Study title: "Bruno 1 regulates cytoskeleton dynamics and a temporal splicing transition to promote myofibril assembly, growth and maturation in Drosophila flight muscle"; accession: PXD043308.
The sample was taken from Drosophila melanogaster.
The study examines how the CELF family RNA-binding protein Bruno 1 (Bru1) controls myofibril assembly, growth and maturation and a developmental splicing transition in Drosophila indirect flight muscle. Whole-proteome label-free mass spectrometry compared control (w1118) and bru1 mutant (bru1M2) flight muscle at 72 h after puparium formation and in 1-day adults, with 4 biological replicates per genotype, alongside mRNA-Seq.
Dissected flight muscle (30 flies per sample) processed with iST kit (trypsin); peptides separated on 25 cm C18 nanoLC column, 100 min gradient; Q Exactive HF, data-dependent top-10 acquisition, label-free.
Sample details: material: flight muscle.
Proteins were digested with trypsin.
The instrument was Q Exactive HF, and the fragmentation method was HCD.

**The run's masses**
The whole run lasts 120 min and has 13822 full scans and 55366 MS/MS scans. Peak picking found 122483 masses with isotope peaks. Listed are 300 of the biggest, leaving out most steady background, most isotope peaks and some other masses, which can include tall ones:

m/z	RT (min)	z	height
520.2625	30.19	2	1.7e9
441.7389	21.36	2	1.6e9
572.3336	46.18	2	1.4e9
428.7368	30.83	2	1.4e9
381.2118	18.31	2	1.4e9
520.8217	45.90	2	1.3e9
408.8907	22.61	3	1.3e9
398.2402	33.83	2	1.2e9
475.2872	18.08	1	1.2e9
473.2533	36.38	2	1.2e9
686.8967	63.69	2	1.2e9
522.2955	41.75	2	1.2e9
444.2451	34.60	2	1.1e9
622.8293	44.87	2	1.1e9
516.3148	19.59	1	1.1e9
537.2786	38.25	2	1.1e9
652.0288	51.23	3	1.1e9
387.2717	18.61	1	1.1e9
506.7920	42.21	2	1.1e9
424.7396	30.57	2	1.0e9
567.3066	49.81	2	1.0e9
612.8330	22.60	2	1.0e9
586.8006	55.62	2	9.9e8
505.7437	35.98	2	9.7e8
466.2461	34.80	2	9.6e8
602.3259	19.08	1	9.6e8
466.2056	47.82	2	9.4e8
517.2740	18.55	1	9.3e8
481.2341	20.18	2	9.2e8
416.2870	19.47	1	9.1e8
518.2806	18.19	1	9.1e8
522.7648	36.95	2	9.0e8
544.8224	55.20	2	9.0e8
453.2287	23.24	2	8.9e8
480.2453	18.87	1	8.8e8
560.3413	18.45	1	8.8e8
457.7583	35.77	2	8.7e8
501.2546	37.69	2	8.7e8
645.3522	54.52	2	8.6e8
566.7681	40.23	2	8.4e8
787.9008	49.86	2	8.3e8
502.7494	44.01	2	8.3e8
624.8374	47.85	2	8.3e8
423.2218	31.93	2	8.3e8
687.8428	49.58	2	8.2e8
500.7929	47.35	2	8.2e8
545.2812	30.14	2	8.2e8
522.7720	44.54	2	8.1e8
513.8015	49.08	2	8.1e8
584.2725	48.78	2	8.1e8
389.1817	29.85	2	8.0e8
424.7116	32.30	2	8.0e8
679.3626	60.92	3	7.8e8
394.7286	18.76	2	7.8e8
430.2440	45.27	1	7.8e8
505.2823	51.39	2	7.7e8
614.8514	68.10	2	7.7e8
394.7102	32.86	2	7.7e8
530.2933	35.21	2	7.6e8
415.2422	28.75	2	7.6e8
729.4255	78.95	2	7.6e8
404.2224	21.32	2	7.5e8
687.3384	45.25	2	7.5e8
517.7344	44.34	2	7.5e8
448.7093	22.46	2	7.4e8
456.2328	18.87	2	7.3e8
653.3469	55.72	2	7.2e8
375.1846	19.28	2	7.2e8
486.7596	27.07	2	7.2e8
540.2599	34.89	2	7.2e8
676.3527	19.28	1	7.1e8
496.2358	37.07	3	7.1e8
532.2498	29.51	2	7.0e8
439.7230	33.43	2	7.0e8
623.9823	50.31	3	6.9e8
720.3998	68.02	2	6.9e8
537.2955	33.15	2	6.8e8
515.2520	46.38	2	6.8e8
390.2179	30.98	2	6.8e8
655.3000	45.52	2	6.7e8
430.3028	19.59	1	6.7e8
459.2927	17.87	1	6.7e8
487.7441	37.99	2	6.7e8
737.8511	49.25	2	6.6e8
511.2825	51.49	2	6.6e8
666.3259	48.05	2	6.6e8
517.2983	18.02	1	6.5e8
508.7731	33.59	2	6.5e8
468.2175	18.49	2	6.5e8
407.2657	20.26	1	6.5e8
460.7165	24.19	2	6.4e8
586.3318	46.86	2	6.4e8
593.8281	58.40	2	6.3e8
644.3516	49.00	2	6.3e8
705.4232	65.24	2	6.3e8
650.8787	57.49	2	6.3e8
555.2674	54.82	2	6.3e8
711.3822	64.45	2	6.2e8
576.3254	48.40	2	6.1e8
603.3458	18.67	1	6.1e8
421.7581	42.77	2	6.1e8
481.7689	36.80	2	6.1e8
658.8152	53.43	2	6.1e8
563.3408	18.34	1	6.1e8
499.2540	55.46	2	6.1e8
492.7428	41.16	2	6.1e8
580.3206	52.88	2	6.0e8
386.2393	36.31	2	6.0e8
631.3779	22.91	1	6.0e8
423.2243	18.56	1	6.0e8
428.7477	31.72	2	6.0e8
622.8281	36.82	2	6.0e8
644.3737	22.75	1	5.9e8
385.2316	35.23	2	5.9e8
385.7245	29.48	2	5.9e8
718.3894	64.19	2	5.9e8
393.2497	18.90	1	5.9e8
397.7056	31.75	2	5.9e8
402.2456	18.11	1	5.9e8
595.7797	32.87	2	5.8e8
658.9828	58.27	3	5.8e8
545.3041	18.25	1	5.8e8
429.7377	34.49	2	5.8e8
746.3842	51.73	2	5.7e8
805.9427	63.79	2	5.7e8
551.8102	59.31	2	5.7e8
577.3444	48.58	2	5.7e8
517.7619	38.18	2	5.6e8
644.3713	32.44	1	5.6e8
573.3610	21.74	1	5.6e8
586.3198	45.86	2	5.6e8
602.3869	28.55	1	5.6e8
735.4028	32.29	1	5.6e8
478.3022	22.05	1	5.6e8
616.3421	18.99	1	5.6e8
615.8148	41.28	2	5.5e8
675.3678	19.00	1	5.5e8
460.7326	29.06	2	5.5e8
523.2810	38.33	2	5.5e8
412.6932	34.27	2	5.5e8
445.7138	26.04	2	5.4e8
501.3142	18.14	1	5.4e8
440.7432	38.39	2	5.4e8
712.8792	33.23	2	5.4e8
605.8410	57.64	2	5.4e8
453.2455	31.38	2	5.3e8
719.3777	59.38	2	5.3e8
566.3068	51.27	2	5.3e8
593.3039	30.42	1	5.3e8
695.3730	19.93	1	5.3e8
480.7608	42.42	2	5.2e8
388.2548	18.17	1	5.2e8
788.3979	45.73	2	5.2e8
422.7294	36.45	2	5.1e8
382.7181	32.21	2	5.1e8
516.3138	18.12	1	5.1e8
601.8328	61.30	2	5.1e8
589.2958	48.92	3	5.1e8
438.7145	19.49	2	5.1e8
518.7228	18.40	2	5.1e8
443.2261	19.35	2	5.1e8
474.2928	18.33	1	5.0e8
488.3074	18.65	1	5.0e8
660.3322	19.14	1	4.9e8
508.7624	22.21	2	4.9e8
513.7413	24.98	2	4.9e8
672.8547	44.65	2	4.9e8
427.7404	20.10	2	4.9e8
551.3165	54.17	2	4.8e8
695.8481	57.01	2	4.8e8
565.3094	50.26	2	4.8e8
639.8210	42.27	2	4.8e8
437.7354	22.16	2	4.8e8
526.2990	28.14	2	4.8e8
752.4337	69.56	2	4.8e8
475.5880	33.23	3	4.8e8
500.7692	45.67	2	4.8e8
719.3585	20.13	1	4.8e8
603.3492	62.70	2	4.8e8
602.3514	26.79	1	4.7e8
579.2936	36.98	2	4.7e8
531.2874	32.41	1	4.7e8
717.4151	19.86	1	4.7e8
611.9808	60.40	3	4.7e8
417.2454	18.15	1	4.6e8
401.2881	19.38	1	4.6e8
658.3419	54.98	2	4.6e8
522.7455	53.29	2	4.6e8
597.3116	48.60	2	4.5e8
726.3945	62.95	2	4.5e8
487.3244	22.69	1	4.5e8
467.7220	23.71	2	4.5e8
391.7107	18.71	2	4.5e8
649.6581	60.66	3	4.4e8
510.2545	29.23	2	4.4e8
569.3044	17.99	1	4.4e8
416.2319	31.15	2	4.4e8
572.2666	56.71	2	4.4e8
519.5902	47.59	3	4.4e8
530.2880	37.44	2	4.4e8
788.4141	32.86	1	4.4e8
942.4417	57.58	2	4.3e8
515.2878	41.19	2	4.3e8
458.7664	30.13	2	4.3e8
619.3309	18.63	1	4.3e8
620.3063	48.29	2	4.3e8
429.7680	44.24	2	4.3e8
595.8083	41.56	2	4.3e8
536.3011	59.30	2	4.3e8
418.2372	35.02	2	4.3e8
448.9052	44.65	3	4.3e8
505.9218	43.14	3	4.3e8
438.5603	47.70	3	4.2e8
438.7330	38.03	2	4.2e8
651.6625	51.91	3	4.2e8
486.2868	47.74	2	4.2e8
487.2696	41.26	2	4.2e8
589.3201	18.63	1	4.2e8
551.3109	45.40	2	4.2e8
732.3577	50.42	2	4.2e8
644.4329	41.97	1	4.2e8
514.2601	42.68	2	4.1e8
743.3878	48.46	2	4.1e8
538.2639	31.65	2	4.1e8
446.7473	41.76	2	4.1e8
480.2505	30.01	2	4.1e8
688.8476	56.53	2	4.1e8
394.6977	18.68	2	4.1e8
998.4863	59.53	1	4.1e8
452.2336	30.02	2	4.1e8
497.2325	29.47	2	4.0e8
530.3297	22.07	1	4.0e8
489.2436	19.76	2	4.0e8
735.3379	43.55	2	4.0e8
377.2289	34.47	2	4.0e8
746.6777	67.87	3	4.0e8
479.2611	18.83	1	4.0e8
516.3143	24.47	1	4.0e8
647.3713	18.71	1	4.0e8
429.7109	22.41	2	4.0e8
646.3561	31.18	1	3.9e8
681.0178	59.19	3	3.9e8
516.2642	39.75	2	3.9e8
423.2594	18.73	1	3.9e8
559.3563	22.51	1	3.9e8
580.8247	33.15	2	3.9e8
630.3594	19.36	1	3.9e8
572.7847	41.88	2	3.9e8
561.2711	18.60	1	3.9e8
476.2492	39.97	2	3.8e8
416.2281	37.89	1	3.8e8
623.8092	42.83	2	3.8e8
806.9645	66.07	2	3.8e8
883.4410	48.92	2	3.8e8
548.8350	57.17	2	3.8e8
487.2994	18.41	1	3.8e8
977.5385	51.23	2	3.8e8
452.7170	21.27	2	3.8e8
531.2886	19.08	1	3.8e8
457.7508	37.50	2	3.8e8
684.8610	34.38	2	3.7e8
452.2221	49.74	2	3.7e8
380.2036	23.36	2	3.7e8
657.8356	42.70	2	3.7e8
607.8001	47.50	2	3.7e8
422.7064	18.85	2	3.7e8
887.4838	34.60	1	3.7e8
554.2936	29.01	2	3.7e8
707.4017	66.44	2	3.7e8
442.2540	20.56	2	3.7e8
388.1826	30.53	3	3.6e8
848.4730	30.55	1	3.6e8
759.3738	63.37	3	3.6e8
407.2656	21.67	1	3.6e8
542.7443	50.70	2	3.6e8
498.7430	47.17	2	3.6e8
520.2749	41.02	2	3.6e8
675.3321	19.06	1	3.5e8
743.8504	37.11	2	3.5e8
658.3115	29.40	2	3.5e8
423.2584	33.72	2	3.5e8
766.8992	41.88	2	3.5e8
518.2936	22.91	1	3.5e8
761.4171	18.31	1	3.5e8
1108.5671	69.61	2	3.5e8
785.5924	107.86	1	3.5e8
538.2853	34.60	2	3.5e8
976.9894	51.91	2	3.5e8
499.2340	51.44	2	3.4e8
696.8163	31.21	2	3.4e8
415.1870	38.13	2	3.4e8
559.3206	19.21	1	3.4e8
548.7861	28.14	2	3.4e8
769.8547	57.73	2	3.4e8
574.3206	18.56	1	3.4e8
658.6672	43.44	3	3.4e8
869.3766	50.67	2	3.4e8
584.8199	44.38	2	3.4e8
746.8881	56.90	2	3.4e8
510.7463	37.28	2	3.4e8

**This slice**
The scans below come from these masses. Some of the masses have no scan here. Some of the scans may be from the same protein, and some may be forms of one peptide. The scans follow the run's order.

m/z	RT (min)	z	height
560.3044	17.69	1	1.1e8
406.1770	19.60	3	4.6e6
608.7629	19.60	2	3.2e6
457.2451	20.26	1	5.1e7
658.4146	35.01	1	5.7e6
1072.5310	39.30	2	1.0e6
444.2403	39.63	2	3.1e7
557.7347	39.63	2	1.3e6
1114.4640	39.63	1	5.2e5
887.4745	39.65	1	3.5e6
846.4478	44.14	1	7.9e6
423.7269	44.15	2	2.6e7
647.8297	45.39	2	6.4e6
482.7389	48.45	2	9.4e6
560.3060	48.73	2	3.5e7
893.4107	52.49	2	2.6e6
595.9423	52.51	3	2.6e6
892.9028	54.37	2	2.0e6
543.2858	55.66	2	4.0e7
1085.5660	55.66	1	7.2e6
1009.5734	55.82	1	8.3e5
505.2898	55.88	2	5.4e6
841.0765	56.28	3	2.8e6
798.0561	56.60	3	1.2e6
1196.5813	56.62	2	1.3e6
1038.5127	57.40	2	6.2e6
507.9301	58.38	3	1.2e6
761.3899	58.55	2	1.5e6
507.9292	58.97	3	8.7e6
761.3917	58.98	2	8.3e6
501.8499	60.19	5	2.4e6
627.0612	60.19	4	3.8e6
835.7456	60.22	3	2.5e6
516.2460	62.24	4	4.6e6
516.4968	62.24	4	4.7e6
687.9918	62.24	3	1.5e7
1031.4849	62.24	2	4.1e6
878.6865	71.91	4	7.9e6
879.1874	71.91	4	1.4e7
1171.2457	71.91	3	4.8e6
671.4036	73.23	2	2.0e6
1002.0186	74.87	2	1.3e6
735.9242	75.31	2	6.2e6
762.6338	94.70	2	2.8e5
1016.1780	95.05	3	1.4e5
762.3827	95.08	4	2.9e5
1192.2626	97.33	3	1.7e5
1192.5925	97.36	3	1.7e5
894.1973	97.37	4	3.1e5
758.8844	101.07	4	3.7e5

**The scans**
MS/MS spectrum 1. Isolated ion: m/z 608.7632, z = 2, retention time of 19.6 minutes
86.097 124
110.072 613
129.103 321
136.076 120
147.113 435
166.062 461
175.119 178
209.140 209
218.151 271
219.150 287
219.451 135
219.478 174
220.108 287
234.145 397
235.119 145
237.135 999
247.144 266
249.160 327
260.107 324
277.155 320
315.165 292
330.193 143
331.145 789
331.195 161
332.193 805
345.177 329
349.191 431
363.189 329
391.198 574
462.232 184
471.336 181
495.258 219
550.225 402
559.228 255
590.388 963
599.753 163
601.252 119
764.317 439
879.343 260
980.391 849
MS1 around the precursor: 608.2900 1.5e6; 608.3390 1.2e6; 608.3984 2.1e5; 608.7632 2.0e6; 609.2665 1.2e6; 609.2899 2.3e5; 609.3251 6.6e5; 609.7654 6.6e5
ID: VHTDYHC[Carbamidomethyl]ER (confidence 0.99)
Fragment assignments: y1 175.119 | y4 601.252 | y5 764.317 | y6 879.343 | y7 980.391 | y8^2 559.228 | b2 237.135 | y8-H2O^2 550.225 | a2 209.140 | precursor-H2O^2 599.753 | immonium H 110.072 | immonium Y 136.076

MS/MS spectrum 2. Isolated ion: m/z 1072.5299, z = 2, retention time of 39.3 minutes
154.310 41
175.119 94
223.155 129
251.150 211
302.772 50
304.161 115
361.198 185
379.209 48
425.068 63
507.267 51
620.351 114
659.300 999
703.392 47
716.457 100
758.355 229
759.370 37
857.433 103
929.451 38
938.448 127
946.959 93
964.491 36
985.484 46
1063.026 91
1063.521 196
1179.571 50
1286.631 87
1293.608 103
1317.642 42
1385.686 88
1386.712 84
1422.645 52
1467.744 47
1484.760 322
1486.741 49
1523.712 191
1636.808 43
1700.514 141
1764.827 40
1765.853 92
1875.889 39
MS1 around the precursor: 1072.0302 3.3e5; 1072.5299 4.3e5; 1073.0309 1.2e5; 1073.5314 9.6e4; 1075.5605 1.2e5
ID: HLQQLTENGHQVVPEEER isolated at M+1 (confidence 0.99)
Fragment assignments: y1 175.119 | y2 304.161 | y5 659.300 | y6 758.355 | y7 857.433 | y8 985.484 | y10 1179.571 | y11 1293.608 | y12 1422.645 | y13 1523.712 | y14 1636.808 | y15 1764.827 | y16^2 946.959 | b2 251.150 | b3 379.209 | b4 507.267 | b5 620.351 | b8 964.491 | b11 1286.631 | b12 1385.686 | b13 1484.760 | y16-NH3 1875.889 | y16-NH3^2 938.448 | b3-H2O 361.198 | b6-H2O 703.392 | b13-NH3 1467.744 | a2 223.155 | precursor-H2O^2 1063.026 | precursor-NH3^2 1063.521

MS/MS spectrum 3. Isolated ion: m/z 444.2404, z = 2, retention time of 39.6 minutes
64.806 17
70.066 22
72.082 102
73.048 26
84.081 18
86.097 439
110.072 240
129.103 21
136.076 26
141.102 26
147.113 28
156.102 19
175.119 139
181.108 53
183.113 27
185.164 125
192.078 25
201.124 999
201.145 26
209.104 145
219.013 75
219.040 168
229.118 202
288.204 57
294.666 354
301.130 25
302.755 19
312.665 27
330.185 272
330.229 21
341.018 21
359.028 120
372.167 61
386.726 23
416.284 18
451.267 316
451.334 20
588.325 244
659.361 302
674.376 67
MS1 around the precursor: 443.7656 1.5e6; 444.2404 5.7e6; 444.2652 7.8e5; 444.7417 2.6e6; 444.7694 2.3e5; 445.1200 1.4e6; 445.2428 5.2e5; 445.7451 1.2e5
ID: DIAHYIR (confidence 0.99)
Fragment assignments: y1 175.119 | y2 288.204 | y3 451.267 | y4 588.325 | y4^2 294.666 | y5 659.361 | y5^2 330.185 | y6^2 386.726 | b2 229.118 | a2 201.124 | internal-AH-CO 181.108 | internal-AH 209.104 | internal-HY 301.130 | internal-AHY 372.167 | immonium L/I 86.097 | immonium H 110.072 | immonium Y 136.076

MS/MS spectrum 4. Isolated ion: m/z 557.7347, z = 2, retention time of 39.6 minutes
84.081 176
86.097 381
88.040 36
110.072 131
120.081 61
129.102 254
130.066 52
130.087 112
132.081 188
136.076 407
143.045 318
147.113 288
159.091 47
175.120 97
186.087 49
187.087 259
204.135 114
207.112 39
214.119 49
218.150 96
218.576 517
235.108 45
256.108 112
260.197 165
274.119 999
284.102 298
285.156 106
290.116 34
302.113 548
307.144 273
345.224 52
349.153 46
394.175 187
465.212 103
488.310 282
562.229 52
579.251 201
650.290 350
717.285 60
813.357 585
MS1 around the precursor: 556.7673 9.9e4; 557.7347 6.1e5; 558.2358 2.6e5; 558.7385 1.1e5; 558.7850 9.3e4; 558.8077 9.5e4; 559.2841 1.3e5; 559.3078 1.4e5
ID: DWYANASC[Carbamidomethyl]K (confidence 0.99)
Fragment assignments: y1 147.113 | y2 307.144 | y3 394.175 | y4 465.212 | y5 579.251 | y6 650.290 | y7 813.357 | b2 302.113 | y1-H2O 129.102 | y1-NH3 130.087 | y2-NH3 290.116 | y5-NH3 562.229 | b2-H2O 284.102 | a1 88.040 | a2 274.119 | internal-AN 186.087 | internal-YA-CO 207.112 | internal-YA 235.108 | internal-YAN 349.153 | immonium K-NH3 84.081 | immonium Y 136.076 | immonium W 159.091

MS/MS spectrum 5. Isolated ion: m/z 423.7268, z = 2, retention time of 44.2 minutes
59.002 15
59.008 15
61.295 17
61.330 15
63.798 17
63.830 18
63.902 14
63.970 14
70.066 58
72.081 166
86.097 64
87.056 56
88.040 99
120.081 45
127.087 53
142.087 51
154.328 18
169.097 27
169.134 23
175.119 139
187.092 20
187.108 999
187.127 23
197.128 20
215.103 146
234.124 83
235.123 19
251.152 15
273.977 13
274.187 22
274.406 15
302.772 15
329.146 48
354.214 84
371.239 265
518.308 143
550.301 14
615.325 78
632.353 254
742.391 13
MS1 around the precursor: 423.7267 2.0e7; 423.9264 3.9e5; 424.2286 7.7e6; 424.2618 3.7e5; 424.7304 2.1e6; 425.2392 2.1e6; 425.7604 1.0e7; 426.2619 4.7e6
ID: DVNFPVR (confidence 0.99)
Fragment assignments: y1 175.119 | y2 274.187 | y3 371.239 | y4 518.308 | y5 632.353 | b2 215.103 | b3 329.146 | y3-NH3 354.214 | y5-NH3 615.325 | a1 88.040 | a2 187.108 | internal-PV-CO 169.134 | internal-PV 197.128 | immonium P 70.066 | immonium V 72.081 | immonium N 87.056 | immonium F 120.081

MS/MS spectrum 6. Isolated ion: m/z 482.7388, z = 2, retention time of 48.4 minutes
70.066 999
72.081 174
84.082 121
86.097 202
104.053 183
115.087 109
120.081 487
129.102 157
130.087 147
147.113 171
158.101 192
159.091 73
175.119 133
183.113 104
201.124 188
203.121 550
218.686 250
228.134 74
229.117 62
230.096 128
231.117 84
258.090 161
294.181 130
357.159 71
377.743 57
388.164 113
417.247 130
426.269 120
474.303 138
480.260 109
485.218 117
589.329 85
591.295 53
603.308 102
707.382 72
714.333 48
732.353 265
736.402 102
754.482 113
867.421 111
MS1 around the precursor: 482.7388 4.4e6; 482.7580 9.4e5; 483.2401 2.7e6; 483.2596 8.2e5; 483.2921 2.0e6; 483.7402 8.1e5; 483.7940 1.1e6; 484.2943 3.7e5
ID: PC[Carbamidomethyl]VQWFK (confidence 0.99)
Fragment assignments: y1 147.113 | y2 294.181 | y3 480.260 | y5 707.382 | y6 867.421 | b2 258.090 | b3 357.159 | b4 485.218 | y1-H2O 129.102 | y1-NH3 130.087 | y4-NH3 591.295 | a2 230.096 | internal-VQ 228.134 | internal-C[Carbamidomethyl]VQ 388.164 | immonium P 70.066 | immonium V 72.081 | immonium K-NH3 84.082 | immonium F 120.081 | immonium W 159.091

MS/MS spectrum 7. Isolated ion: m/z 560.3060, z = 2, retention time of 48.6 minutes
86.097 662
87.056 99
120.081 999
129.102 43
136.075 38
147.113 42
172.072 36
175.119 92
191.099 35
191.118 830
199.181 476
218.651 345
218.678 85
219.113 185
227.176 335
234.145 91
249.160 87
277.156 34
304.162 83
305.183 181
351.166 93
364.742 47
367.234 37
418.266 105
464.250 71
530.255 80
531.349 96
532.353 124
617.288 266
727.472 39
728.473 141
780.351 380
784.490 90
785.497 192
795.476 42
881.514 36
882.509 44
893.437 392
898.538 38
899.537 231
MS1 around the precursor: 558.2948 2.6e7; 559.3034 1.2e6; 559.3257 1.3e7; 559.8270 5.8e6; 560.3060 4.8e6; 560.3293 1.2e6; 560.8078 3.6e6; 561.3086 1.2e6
ID: LLLYSPEER (confidence 0.99)
Fragment assignments: y1 175.119 | y2 304.162 | y4 530.255 | y5 617.288 | y6 780.351 | y7 893.437 | b2 227.176 | a2 199.181 | immonium L/I 86.097 | immonium Y 136.075
Probably co-isolated: AFNGPVLIASK [z=2] - y1 147.113 | b2 219.113 | y2 234.145 | y3 305.183 | y4 418.266 | y5 531.349 | y7 727.472 | y8 784.490 | y9 898.538

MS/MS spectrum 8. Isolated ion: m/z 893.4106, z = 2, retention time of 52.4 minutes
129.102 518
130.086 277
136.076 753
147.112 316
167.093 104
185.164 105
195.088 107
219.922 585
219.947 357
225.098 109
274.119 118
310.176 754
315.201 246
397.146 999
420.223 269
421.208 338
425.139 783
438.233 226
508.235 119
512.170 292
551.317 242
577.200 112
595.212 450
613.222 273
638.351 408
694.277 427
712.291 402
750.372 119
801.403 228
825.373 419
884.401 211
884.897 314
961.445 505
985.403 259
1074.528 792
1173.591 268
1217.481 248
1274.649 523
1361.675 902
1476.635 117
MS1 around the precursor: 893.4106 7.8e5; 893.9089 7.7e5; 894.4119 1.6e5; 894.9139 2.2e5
ID: DDGHSTVLC[Carbamidomethyl]YSLQYK (confidence 0.99)
Fragment assignments: y1 147.112 | y2 310.176 | y3 438.233 | y4 551.317 | y5 638.351 | y6 801.403 | y7 961.445 | y8 1074.528 | y9 1173.591 | y10 1274.649 | y11 1361.675 | b4 425.139 | b5 512.170 | b6 613.222 | b7 712.291 | b8 825.373 | b9 985.403 | b13 1476.635 | y1-H2O 129.102 | y1-NH3 130.086 | y3-H2O 420.223 | y3-NH3 421.208 | b6-H2O 595.212 | b7-H2O 694.277 | b11-H2O 1217.481 | a4 397.146 | precursor-H2O^2 884.401 | precursor-NH3^2 884.897 | internal-GH-CO 167.093 | internal-GH 195.088 | internal-HS 225.098 | internal-LC[Carbamidomethyl] 274.119 | immonium Y 136.076

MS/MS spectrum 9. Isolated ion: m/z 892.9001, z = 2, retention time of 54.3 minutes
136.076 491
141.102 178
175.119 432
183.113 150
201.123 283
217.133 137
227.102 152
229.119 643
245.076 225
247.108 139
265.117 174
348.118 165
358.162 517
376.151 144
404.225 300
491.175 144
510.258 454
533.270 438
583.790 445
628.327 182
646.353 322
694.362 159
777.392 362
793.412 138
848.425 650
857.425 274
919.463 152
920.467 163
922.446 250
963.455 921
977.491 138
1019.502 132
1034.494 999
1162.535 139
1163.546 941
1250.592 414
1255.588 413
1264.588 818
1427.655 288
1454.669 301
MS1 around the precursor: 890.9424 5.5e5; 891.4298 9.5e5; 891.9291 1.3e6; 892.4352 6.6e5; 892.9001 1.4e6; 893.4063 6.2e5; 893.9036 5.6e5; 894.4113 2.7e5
ID: LDEYTEADAMIETQR (confidence 0.99)
Fragment assignments: y1 175.119 | y3 404.225 | y4 533.270 | y5 646.353 | y6 777.392 | y7 848.425 | y8 963.455 | y9 1034.494 | y10 1163.546 | y11 1264.588 | y12 1427.655 | b2 229.119 | b3 358.162 | a2 201.123 | internal-DE 245.076 | internal-YT-H2O 247.108 | internal-YT 265.117 | immonium Y 136.076

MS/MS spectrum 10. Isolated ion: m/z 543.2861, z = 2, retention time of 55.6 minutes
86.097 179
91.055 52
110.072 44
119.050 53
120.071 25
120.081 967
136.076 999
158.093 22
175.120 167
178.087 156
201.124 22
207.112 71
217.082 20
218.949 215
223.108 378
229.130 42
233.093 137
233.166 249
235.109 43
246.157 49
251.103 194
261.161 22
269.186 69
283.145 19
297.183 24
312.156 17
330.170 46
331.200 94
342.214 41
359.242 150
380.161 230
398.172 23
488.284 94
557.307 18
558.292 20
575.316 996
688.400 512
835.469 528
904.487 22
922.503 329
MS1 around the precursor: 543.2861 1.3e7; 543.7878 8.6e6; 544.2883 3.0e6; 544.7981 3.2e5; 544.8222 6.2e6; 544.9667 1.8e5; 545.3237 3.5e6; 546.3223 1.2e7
ID: YSFISEIAR (confidence 0.99)
Fragment assignments: y1 175.120 | y2 246.157 | y3 359.242 | y4 488.284 | y5 575.316 | y6 688.400 | y7 835.469 | y8 922.503 | b2 251.103 | b3 398.172 | y1-NH3 158.093 | y2-NH3 229.130 | y3-NH3 342.214 | y5-H2O 557.307 | y5-NH3 558.292 | y8-H2O 904.487 | b2-H2O 233.093 | b3-H2O 380.161 | a2 223.108 | internal-IS 201.124 | internal-SF-CO 207.112 | internal-SE 217.082 | internal-FI-CO 233.166 | internal-SF 235.109 | internal-FI 261.161 | internal-ISE-H2O 312.156 | internal-ISE 330.170 | immonium L/I 86.097 | immonium F 120.081 | immonium Y 136.076

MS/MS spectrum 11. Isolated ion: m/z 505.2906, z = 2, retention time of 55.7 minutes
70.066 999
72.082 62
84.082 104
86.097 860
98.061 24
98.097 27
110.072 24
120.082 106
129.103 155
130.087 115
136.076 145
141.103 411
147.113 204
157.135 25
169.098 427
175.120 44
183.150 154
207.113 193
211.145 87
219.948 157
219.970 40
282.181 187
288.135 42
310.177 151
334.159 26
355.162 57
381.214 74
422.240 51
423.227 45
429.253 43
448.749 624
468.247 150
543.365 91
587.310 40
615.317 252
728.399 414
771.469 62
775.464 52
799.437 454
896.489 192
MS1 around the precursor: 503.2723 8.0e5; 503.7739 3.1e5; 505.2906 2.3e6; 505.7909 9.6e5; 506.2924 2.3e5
ID: IPALFSAYK (confidence 0.99)
Fragment assignments: y1 147.113 | y2 310.177 | y3 381.214 | y4 468.247 | y5 615.317 | y6 728.399 | y7 799.437 | y8 896.489 | y8^2 448.749 | b2 211.145 | b3 282.181 | y1-H2O 129.103 | y1-NH3 130.087 | a2 183.150 | internal-PA-CO 141.103 | internal-PA 169.098 | internal-PALF 429.253 | immonium P 70.066 | immonium K-NH3 84.082 | immonium L/I 86.097 | immonium F 120.082 | immonium Y 136.076

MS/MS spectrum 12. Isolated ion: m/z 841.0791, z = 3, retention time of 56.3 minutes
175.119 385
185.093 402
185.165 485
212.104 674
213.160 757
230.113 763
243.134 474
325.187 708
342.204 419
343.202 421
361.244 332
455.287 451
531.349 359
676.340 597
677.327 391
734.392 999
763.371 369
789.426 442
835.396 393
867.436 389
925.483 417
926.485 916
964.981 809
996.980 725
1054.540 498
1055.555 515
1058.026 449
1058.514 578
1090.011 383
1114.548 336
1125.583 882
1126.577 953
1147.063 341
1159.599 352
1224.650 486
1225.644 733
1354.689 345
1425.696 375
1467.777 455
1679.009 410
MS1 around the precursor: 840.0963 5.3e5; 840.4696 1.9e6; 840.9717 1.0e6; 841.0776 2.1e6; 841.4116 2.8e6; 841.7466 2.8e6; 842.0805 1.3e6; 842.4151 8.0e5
ID: QTLWGLEHMHEMGVGHM[Oxidation]GLTIK (confidence 0.50) or QTLWGLEHMHEM[Oxidation]GVGHMGLTIK (confidence 0.40)
Fragment assignments (top candidate): y3 361.244 | y5 531.349 | y11 1159.599 | y13 1425.696 | y18^2 996.980 | y19^2 1090.011 | b2 230.113 | b3 343.202 | y18-CH4SO^2 964.981 | b2-H2O 212.104 | b3-H2O 325.187 | precursor-NH3^3 835.396

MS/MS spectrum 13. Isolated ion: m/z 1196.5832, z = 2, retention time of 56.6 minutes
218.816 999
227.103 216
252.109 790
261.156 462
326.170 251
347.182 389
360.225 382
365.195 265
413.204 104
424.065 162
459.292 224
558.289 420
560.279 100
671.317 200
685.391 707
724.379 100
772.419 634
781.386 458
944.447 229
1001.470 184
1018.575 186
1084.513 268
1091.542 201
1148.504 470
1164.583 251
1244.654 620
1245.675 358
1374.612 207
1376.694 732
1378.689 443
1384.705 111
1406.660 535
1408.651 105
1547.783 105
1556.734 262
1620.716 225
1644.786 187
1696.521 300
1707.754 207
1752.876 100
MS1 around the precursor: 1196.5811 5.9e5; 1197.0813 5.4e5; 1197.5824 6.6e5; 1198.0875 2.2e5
ID: HNLSTLDYGM[Oxidation]PEFVSPEVVNK (confidence 0.99)
Fragment assignments: y2 261.156 | y3 360.225 | y4 459.292 | y6 685.391 | y7 772.419 | y11 1244.654 | b2 252.109 | b3 365.195 | b7 781.386 | b8 944.447 | b9 1001.470 | b10 1148.504 | b12 1374.612 | b15 1707.754 | y13-CH4SO 1384.705 | y14-CH4SO 1547.783 | b3-H2O 347.182 | b10-CH4SO 1084.513 | b14-CH4SO 1556.734 | precursor-CH4SO^2 1164.583 | internal-PE 227.103 | internal-PEV 326.170 | internal-VSPE 413.204

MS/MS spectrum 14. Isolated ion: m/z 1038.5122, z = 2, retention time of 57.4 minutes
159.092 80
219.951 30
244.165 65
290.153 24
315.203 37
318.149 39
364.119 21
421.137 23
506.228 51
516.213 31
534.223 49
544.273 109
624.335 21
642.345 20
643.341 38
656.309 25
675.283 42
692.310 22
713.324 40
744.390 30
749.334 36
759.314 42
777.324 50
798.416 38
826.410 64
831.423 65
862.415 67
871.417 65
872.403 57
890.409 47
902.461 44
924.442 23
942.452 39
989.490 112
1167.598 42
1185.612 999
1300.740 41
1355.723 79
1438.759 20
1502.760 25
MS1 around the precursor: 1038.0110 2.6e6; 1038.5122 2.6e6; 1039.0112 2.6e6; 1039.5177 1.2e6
ID: IGWSEM[Oxidation]GIPVSASTVGGDAPK isolated at M+1 (confidence 0.99)
Fragment assignments: y2 244.165 | y3 315.203 | y6 544.273 | y7 643.341 | y8 744.390 | y9 831.423 | y10 902.461 | y11 989.490 | y13 1185.612 | y15 1355.723 | y16 1502.760 | b7 777.324 | b8 890.409 | y13-H2O 1167.598 | y16-CH4SO 1438.759 | b6-CH4SO 656.309 | b7-CH4SO 713.324 | b7-H2O 759.314 | b8-CH4SO 826.410 | b8-H2O 872.403 | a7 749.334 | a8 862.415 | internal-M[Oxidation]GI 318.149 | internal-SEM[Oxidation] 364.119 | internal-SEM[Oxidation]G 421.137 | immonium W 159.092

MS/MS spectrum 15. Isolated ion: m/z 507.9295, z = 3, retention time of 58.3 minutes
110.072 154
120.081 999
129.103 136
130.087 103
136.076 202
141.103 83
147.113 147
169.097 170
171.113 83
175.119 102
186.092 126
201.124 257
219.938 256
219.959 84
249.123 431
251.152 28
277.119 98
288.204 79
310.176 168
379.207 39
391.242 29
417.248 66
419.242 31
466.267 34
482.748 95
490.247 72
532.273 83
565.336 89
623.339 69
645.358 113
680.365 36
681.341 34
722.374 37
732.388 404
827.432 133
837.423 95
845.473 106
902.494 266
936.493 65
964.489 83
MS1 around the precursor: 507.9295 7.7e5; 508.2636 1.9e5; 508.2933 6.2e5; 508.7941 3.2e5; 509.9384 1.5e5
ID: FEPALHFDVGVYK (confidence 0.99)
Fragment assignments: y1 147.113 | y2 310.176 | y4 466.267 | y5 565.336 | y6 680.365 | y7 827.432 | y8 964.489 | y8^2 482.748 | y11^2 623.339 | b2 277.119 | y1-H2O 129.103 | y1-NH3 130.087 | a2 249.123 | internal-PA-CO 141.103 | internal-PA 169.097 | internal-LH 251.152 | internal-PALH 419.242 | internal-PALHFD 681.341 | immonium H 110.072 | immonium F 120.081 | immonium Y 136.076
Probably co-isolated: LGLSLDELR [z=2] - b2 171.113 | y1 175.119 | y2 288.204 | y3 417.248 | y4 532.273 | y5 645.358 | y6 732.388 | y7 845.473 | y8 902.494

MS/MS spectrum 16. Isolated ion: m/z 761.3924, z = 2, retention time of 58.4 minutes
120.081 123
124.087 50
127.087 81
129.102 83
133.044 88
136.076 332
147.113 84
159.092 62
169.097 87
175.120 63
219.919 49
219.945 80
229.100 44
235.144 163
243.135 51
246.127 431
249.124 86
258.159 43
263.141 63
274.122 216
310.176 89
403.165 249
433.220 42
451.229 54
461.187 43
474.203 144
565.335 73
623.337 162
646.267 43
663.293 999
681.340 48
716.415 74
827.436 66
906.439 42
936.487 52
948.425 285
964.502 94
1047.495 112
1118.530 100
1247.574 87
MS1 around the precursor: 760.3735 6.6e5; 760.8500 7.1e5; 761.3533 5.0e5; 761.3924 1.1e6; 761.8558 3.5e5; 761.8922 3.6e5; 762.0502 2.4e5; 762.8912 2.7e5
Same neutral mass as scan 15, in a different charge state and at about the same time. Recurring here: scan 15's y1, y2, y5, y7, y8 and y11^2.
ID: FEPALHFDVGVYK (confidence 0.99)
Fragment assignments: y1 147.113 | y2 310.176 | y5 565.335 | y7 827.436 | y8 964.502 | y11^2 623.337 | y1-H2O 129.102 | a2 249.124 | internal-PALHFD 681.340 | immonium F 120.081 | immonium Y 136.076

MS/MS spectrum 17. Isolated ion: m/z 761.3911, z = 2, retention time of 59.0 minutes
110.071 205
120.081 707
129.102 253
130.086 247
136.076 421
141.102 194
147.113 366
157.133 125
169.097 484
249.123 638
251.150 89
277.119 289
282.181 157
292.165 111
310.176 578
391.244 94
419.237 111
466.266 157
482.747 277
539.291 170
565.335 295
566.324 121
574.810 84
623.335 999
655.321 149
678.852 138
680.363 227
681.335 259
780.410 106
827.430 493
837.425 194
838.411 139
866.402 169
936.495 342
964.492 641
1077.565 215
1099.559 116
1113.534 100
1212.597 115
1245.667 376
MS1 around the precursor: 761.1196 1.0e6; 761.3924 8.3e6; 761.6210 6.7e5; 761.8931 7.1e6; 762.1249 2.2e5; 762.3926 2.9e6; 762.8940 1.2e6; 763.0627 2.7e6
Same neutral mass as scan 15, in a different charge state. The peaks in common include scan 15's y2, y4, y5, y6, y7, y8, y8^2 and y11^2.
ID: FEPALHFDVGVYK (confidence 0.99)
Fragment assignments: y1 147.113 | y2 310.176 | y4 466.266 | y5 565.335 | y6 680.363 | y7 827.430 | y8 964.492 | y8^2 482.747 | y9 1077.565 | y9^2 539.291 | y10^2 574.810 | y11 1245.667 | y11^2 623.335 | b2 277.119 | b10 1113.534 | b11 1212.597 | y1-H2O 129.102 | y1-NH3 130.086 | y2-H2O 292.165 | y12-H2O^2 678.852 | a2 249.123 | internal-PA-CO 141.102 | internal-PA 169.097 | internal-LH 251.150 | internal-PAL 282.181 | internal-PALHFD 681.335 | immonium H 110.071 | immonium F 120.081 | immonium Y 136.076

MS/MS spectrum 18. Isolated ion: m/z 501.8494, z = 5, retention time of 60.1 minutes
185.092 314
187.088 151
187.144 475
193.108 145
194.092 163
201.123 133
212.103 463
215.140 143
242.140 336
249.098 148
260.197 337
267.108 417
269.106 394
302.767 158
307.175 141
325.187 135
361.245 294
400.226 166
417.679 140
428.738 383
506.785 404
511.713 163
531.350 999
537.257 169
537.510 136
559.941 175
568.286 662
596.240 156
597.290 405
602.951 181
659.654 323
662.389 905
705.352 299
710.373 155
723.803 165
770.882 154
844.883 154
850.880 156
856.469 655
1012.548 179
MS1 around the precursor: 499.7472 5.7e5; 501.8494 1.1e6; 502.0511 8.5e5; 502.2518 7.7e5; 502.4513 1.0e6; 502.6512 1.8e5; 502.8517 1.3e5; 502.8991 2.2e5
ID: QTLWGLEHMHEMGVGHMGLTIK (confidence 0.99)
Fragment assignments: y2 260.197 | y3 361.245 | y5 531.350 | y6 662.389 | y7^2 400.226 | y8 856.469 | y8^2 428.738 | y10 1012.548 | y10^2 506.785 | y13^2 705.352 | y14^2 770.882 | y15^3 559.941 | y16^3 602.951 | y18^3 659.654 | b2-H2O 212.103 | b3-H2O 325.187 | b5-H2O 568.286 | b15-H2O^2 844.883 | internal-TL-CO 187.144 | internal-TL 215.140 | internal-EH-H2O 249.098 | internal-EH 267.108 | internal-HM 269.106

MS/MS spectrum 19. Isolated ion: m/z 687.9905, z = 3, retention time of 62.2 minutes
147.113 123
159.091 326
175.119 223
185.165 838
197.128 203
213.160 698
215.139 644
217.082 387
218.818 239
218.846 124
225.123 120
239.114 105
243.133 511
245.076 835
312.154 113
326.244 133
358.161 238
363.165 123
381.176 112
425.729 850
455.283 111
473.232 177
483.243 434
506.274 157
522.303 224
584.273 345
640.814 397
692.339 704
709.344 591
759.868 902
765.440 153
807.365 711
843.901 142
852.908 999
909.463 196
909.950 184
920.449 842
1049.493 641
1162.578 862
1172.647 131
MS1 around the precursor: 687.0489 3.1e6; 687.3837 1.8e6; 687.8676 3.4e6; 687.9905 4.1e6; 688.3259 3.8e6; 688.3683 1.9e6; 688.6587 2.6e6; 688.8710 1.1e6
ID: DEIWTHISDDGRDFISR (confidence 0.99)
Fragment assignments: y1 175.119 | y4 522.303 | y7^2 425.729 | y8^2 483.243 | y10^2 584.273 | y11^2 640.814 | y12^2 709.344 | y13^2 759.868 | y14^2 852.908 | b2 245.076 | b3 358.161 | y14-H2O^2 843.901 | a2 217.082 | internal-EI-CO 215.139 | internal-EI-H2O 225.123 | internal-TH 239.114 | internal-EI 243.133 | immonium W 159.091
Probably co-isolated: LVLELDGETVMR [z=2] - b2 213.160 | b3 326.244 | b4 455.283 | y4 506.274 | y6 692.339 | y7 807.365 | y8 920.449 | y9 1049.493 | y10 1162.578

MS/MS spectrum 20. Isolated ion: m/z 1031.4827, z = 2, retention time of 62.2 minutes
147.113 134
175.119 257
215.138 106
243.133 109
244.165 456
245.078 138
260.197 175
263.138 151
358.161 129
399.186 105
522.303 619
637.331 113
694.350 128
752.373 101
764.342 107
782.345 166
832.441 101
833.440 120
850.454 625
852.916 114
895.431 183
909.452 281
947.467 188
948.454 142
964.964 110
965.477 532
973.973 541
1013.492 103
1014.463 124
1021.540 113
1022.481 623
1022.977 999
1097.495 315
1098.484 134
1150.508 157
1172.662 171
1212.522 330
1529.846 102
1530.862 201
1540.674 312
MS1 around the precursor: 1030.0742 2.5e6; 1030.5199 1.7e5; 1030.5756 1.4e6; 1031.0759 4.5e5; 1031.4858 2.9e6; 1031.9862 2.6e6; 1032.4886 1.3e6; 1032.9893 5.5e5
The same neutral mass as scan 19, in a different charge state and at about the same time. Shared peaks include scan 19's b2, b3, y1, y4 and y14^2.
ID: DEIWTHISDDGRDFISR (confidence 0.99)
Fragment assignments: y1 175.119 | y4 522.303 | y5 637.331 | y7 850.454 | y8 965.477 | y14^2 852.916 | y15^2 909.452 | y16^2 973.973 | b2 245.078 | b3 358.161 | b6 782.345 | b7 895.431 | b9 1097.495 | b10 1212.522 | b13 1540.674 | y7-H2O 832.441 | y7-NH3 833.440 | y8-H2O 947.467 | y8-NH3 948.454 | y10-NH3 1150.508 | y16-H2O^2 964.964 | b6-H2O 764.342 | precursor-H2O^2 1022.481 | precursor-NH3^2 1022.977 | internal-EI-CO 215.138 | internal-EI 243.133

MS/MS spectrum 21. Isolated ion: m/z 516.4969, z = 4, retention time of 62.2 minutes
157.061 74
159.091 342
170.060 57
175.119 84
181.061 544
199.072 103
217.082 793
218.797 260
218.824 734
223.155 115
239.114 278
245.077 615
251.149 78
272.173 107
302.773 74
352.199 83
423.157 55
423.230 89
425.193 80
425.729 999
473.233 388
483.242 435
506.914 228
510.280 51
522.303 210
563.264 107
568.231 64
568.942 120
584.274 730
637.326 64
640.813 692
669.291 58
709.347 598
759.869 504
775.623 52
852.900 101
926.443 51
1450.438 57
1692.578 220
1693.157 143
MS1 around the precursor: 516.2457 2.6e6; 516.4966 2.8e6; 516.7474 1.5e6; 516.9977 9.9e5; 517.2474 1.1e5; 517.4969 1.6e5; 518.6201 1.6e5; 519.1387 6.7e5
ID: DEIWTHISDDGRDFISR isolated at M+1 (confidence 0.99)
Fragment assignments: y1 175.119 | y4 522.303 | y5 637.326 | y7^2 425.729 | y8^2 483.242 | y10^2 584.274 | y11^2 640.813 | y12^2 709.347 | y12^3 473.233 | y13^2 759.869 | y13^3 506.914 | y14^2 852.900 | y14^3 568.942 | b2 245.077 | a2 217.082 | internal-HI-CO 223.155 | internal-TH 239.114 | internal-HI 251.149 | internal-THI 352.199 | internal-WTH 425.193 | immonium W 159.091

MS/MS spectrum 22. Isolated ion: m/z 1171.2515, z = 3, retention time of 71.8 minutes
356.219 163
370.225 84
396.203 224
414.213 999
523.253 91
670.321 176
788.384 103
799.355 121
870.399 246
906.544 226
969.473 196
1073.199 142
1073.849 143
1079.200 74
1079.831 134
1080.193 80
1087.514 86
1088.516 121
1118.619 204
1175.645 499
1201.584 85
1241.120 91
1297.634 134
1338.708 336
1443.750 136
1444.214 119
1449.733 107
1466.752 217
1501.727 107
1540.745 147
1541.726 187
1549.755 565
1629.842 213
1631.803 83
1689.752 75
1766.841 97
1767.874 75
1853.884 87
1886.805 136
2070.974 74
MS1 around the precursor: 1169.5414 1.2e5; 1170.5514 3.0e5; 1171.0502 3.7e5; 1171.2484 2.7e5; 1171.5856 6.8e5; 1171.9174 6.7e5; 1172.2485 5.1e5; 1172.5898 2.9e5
ID: YLHPDYELGLIQSESHYQYGPDTYLLQLR (confidence 0.90)
Fragment assignments: y7 906.544 | y9 1118.619 | y10 1175.645 | y11 1338.708 | y12 1466.752 | y13 1629.842 | y15 1853.884 | y21^2 1241.120 | y26^2 1549.755 | y27^3 1079.200 | b3 414.213 | b9 1088.516 | b10 1201.584 | b18^2 1087.514 | y12-NH3 1449.733 | y26-H2O^2 1540.745 | b3-H2O 396.203
Probably co-isolated: ILEVTDENEDNVVAEFDNFK [z=2] - b3 356.219 | y4 523.253 | y5 670.321 | y7 870.399 | y8 969.473 | b14 1541.726

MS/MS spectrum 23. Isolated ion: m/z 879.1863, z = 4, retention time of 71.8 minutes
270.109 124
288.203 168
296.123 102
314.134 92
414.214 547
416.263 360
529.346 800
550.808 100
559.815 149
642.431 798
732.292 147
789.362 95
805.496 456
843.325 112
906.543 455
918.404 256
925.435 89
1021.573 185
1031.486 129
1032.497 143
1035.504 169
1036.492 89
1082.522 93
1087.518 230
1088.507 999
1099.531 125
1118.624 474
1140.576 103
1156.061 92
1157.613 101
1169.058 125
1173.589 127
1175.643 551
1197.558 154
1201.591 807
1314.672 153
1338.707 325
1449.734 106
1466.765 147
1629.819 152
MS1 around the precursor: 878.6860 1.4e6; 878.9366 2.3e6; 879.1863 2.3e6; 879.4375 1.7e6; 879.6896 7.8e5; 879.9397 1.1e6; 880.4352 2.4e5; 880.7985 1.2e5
ID: YLHPDYELGLIQSESHYQYGPDTYLLQLR isolated at M+2 (confidence 0.99)
Fragment assignments: y2 288.203 | y3 416.263 | y4 529.346 | y5 642.431 | y6 805.496 | y7 906.543 | y8 1021.573 | y9 1118.624 | y9^2 559.815 | y10 1175.643 | y11 1338.707 | y12 1466.765 | y13 1629.819 | y17^2 1035.504 | y18^2 1099.531 | b3 414.214 | b6 789.362 | b7 918.404 | b8 1031.486 | b9 1088.507 | b10 1201.591 | b11 1314.672 | b18^2 1087.518 | b20^2 1197.558 | y9-H2O^2 550.808 | y12-NH3 1449.734 | a10 1173.589 | internal-GPD 270.109 | internal-PDT-H2O 296.123 | internal-PDT 314.134 | b8 13C 1032.497

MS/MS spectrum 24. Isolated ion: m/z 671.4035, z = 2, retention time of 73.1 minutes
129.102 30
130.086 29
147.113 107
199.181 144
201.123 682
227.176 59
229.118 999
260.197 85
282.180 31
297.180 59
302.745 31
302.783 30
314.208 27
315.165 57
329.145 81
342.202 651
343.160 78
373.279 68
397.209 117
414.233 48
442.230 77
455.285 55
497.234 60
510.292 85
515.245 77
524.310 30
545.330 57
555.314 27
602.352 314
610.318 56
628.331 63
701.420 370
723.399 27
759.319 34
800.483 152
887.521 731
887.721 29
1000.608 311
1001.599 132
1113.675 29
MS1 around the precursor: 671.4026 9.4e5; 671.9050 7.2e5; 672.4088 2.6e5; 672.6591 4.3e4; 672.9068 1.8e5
ID: DLLISVVGGDIIK (confidence 0.99)
Fragment assignments: y1 147.113 | y2 260.197 | y3 373.279 | y5 545.330 | y6 602.352 | y7 701.420 | y8 800.483 | y9 887.521 | y10 1000.608 | b2 229.118 | b3 342.202 | b4 455.285 | y1-H2O 129.102 | y1-NH3 130.086 | b5-H2O 524.310 | a2 201.123 | a3 314.208 | internal-LL-CO 199.181 | internal-LL 227.176 | internal-VGGD 329.145 | internal-GGDI 343.160

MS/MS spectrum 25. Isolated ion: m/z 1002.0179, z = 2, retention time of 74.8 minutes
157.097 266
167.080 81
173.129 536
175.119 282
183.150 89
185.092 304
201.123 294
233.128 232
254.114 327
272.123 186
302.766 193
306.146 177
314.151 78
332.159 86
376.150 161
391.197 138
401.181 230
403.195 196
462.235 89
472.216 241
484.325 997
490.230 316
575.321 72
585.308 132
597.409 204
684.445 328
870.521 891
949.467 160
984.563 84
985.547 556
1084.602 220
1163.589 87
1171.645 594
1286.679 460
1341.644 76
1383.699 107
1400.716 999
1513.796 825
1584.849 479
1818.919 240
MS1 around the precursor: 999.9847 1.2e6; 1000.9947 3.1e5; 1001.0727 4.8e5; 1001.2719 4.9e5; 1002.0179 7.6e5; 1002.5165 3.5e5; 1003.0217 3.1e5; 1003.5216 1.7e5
ID: SPSFALNDSVDWSLPVIR (confidence 0.99)
Fragment assignments: y1 175.119 | y4 484.325 | y5 597.409 | y6 684.445 | y7 870.521 | y8 985.547 | y10 1171.645 | y11 1286.679 | y12 1400.716 | y13 1513.796 | y14 1584.849 | y16 1818.919 | b2 185.092 | b3 272.123 | b5 490.230 | y12-NH3 1383.699 | b2-H2O 167.080 | b3-H2O 254.114 | b4-H2O 401.181 | b5-H2O 472.216 | b6-H2O 585.308 | a2 157.097 | a5 462.235 | internal-SL-CO 173.129 | internal-SL 201.123 | internal-SFA 306.146 | internal-PSF-H2O 314.151 | internal-PSF 332.159 | internal-PSFA 403.195

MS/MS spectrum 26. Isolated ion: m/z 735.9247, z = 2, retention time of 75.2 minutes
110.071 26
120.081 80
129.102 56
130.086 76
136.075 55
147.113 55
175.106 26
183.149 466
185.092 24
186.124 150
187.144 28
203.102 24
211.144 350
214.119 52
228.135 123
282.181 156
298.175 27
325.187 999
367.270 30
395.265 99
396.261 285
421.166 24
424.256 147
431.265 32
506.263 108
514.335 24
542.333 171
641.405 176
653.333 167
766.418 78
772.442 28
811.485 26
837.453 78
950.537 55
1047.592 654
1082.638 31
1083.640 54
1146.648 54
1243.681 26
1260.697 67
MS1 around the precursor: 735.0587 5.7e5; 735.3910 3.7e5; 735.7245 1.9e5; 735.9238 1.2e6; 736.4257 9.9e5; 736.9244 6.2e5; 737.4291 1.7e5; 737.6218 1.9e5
ID: PLNVPIAIFVMEK (confidence 0.99)
Fragment assignments: y1 147.113 | y4 506.263 | y5 653.333 | y6 766.418 | y7 837.453 | y8 950.537 | y9 1047.592 | y10 1146.648 | y11 1260.697 | b2 211.144 | b3 325.187 | b4 424.256 | y1-H2O 129.102 | y1-NH3 130.086 | y11-NH3 1243.681 | a2 183.149 | a4 396.261 | internal-NV-CO 186.124 | internal-NV 214.119 | internal-LN 228.135 | internal-PIA 282.181 | internal-PIAI 395.265 | internal-AIFV 431.265 | internal-PIAIF 542.333 | internal-PIAIFV 641.405 | immonium F 120.081

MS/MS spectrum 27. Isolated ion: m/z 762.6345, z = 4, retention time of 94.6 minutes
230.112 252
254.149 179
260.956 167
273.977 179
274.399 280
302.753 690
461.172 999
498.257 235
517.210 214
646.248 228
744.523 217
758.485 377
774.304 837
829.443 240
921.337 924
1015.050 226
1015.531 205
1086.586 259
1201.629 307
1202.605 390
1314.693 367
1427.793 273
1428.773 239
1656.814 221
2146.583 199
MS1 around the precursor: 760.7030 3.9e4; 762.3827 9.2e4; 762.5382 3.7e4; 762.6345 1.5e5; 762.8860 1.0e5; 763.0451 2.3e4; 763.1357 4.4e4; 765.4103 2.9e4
ID: HEYSEQM[Oxidation]VATVVTQLLDALQYLHWR isolated at M+1 (confidence 0.85) or HEYSEQM[Oxidation]VATVVTQ[Deamidated]LLDALQYLHWR (confidence 0.05)
Fragment assignments (top candidate): y3 498.257 | y7 1015.531 | y8 1086.586 | y9 1201.629 | y10 1314.693 | y11 1427.793 | b4 517.210 | b5 646.248 | b6 774.304 | b7 921.337 | b7^2 461.172 | internal-TQ 230.112

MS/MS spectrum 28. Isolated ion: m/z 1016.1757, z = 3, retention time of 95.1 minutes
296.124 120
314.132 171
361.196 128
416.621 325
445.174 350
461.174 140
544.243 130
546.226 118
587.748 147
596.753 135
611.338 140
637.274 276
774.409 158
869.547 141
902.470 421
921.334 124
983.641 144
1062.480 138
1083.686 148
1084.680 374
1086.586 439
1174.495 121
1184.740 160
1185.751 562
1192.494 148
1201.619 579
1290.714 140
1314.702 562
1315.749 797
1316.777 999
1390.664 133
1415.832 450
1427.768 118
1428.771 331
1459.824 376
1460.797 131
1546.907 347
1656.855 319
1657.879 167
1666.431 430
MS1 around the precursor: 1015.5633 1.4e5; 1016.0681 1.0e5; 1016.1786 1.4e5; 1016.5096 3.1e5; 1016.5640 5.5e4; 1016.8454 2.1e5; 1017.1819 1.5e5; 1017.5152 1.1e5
ID: HEYSEQM[Oxidation]VATVVTQLLDALQYLHWR (confidence 0.99)
Fragment assignments: y2 361.196 | y4 611.338 | y5 774.409 | y6 902.470 | y8 1086.586 | y9 1201.619 | y10 1314.702 | y11 1427.768 | y13 1656.855 | b7 921.334 | b7^2 461.174 | b9^2 546.226 | b10 1192.494 | b10^2 596.753 | b10-H2O 1174.495 | b10-H2O^2 587.748 | b11-H2O^2 637.274

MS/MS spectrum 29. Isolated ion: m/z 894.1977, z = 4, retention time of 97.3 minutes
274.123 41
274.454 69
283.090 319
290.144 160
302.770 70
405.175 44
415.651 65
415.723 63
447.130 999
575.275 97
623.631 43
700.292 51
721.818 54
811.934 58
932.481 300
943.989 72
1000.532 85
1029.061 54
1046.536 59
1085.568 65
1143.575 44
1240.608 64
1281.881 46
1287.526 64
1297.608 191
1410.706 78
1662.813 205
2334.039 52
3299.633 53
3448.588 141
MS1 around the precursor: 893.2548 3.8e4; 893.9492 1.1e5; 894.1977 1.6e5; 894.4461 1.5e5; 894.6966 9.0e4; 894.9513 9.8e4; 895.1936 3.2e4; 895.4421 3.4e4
ID: EGVNFSHDMWTVGLITYVLLGGHNPFLGIDDR isolated at M+1 (confidence 0.80) or EGVN[Deamidated]FSHDMWTVGLITYVLLGGHNPFLGIDDR (confidence 0.05)
Fragment assignments (top candidate): y2 290.144 | y3 405.175 | y5 575.275 | y8 932.481 | y9 1046.536 | y11 1240.608 | y12 1297.608 | y13 1410.706 | y15^2 811.934 | y17^2 943.989 | y18^2 1000.532 | y20^2 1085.568 | b11-NH3 1287.526 | b13-H2O^2 721.818

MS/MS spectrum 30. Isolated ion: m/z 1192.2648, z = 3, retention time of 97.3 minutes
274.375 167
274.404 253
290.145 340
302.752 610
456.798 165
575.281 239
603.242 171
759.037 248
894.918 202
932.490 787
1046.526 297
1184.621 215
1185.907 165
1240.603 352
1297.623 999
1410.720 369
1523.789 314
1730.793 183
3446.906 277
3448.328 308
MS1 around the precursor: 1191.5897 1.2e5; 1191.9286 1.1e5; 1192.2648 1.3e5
ID: EGVNFSHDMWTVGLITYVLLGGHNPFLGIDDR isolated at M+2 (confidence 0.85) or EGVN[Deamidated]FSHDMWTVGLITYVLLGGHNPFLGIDDR isolated at M+1 (confidence 0.05)
Fragment assignments (top candidate): y2 290.145 | y5 575.281 | y8 932.490 | y9 1046.526 | y11 1240.603 | y12 1297.623 | y13 1410.720 | y14 1523.789 | precursor-NH3^3 1185.907

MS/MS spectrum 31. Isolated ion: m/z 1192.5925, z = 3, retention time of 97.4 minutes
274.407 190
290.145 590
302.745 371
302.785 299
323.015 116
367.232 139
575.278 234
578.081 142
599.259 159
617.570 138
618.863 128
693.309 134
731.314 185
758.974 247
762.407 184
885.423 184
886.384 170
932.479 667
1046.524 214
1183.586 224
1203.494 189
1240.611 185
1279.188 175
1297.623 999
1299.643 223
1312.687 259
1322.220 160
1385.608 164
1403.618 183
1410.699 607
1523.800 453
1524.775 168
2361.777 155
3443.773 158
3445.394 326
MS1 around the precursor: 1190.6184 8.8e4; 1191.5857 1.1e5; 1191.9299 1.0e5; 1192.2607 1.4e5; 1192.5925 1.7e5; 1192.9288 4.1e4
ID: EGVNFSHDMWTVGLITYVLLGGHNPFLGIDDR isolated at M+3 (confidence 0.90)
Fragment assignments: y2 290.145 | y5 575.278 | y8 932.479 | y9 1046.524 | y10 1183.586 | y11 1240.611 | y12 1297.623 | y13 1410.699 | y14 1523.800 | y14^2 762.407 | y31 3443.773 | b8 886.384 | b10 1203.494 | b12 1403.618 | b12-H2O 1385.608 | b12-H2O^2 693.309 | b16-H2O^2 885.423

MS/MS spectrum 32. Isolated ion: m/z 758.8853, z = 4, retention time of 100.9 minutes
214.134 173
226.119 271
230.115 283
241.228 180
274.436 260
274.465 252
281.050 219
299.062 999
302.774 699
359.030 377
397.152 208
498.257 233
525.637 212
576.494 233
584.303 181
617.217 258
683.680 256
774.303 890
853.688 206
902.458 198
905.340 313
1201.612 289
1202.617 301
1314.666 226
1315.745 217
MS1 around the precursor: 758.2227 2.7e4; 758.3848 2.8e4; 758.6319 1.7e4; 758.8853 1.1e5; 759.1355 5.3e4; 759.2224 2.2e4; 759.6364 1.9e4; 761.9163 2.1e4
ID: HEYSEQMVATVVTQLLDALQYLHWR isolated at M+2 (confidence 0.60)
Fragment assignments: y3 498.257 | y6 902.458 | y9 1201.612 | b6 774.303 | b7 905.340 | y9 13C 1202.617

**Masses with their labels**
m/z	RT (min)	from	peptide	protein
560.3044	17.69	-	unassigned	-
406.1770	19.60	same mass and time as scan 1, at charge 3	VHTDYHC[Carbamidomethyl]ER	Obsc
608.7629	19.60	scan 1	VHTDYHC[Carbamidomethyl]ER	Obsc
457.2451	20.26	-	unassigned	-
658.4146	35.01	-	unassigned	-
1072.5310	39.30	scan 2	HLQQLTENGHQVVPEEER isolated at M+1	Obsc
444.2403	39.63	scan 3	DIAHYIR	Obsc
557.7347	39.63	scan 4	DWYANASC[Carbamidomethyl]K	Obsc
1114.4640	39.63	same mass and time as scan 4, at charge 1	DWYANASC[Carbamidomethyl]K	Obsc
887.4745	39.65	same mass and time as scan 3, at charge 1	DIAHYIR	Obsc
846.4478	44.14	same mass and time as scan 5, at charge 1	DVNFPVR	Obsc
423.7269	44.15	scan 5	DVNFPVR	Obsc
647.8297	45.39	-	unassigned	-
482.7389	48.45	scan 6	PC[Carbamidomethyl]VQWFK	Obsc
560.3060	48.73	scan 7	LLLYSPEER	Obsc
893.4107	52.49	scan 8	DDGHSTVLC[Carbamidomethyl]YSLQYK	Obsc
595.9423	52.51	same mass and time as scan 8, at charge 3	DDGHSTVLC[Carbamidomethyl]YSLQYK	Obsc
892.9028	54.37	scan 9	LDEYTEADAMIETQR	Obsc
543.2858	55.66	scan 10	YSFISEIAR	Obsc
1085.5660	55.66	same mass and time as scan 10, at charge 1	YSFISEIAR	Obsc
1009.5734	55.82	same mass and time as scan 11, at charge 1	IPALFSAYK	Obsc
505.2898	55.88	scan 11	IPALFSAYK	Obsc
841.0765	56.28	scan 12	QTLWGLEHMHEMGVGHM[Oxidation]GLTIK (site uncertain)	Obsc
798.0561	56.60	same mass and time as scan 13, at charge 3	HNLSTLDYGM[Oxidation]PEFVSPEVVNK	Obsc
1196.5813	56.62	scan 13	HNLSTLDYGM[Oxidation]PEFVSPEVVNK	Obsc
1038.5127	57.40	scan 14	IGWSEM[Oxidation]GIPVSASTVGGDAPK isolated at M+1	Obsc
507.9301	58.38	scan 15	FEPALHFDVGVYK	Obsc
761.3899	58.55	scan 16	FEPALHFDVGVYK	Obsc
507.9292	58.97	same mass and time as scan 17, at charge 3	FEPALHFDVGVYK	Obsc
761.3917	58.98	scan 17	FEPALHFDVGVYK	Obsc
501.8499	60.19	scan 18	QTLWGLEHMHEMGVGHMGLTIK	Obsc
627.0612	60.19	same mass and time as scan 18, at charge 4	QTLWGLEHMHEMGVGHMGLTIK	Obsc
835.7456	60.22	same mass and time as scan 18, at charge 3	QTLWGLEHMHEMGVGHMGLTIK	Obsc
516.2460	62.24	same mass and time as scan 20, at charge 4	DEIWTHISDDGRDFISR	Obsc
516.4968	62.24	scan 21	DEIWTHISDDGRDFISR isolated at M+1	Obsc
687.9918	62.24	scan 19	DEIWTHISDDGRDFISR	Obsc
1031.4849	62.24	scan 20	DEIWTHISDDGRDFISR	Obsc
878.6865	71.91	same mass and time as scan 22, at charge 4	YLHPDYELGLIQSESHYQYGPDTYLLQLR	Obsc
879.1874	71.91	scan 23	YLHPDYELGLIQSESHYQYGPDTYLLQLR isolated at M+2	Obsc
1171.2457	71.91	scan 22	YLHPDYELGLIQSESHYQYGPDTYLLQLR	Obsc
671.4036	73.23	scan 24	DLLISVVGGDIIK	Obsc
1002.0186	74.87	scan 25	SPSFALNDSVDWSLPVIR	Obsc
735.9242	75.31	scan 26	PLNVPIAIFVMEK	Obsc
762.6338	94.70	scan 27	HEYSEQM[Oxidation]VATVVTQLLDALQYLHWR isolated at M+1	Obsc
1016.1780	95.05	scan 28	HEYSEQM[Oxidation]VATVVTQLLDALQYLHWR	Obsc
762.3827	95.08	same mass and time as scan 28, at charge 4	HEYSEQM[Oxidation]VATVVTQLLDALQYLHWR	Obsc
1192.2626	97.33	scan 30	EGVNFSHDMWTVGLITYVLLGGHNPFLGIDDR isolated at M+2	Obsc
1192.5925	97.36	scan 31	EGVNFSHDMWTVGLITYVLLGGHNPFLGIDDR isolated at M+3	Obsc
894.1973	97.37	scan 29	EGVNFSHDMWTVGLITYVLLGGHNPFLGIDDR isolated at M+1 (uncertain)	Obsc
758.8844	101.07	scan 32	HEYSEQMVATVVTQLLDALQYLHWR isolated at M+2 (uncertain)	Obsc, if the peptide is right

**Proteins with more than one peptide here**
- Scans 1, 2, 3, 4, 5, 6, 7, 8, 9, 10, 11, 12, 13, 14, 15, 16, 17, 18, 19, 20, 21, 22, 23, 24, 25, 26, 27, 28, 29, 30 and 31: 22 peptides of Protein Obscurin (Obsc, A8DYP0). These scans cover residues 3282-3323, 3336-3388, 3403-3428, 3468-3476, 3527-3562, 3574-3591, 3635-3649, 3683-3689, 3714-3726, 3773-3787, 3827-3847, 3856-3882, 3897-3905, 3953-3974 and 3988-4012 of its 4218 residues. Scan 32 may belong here too.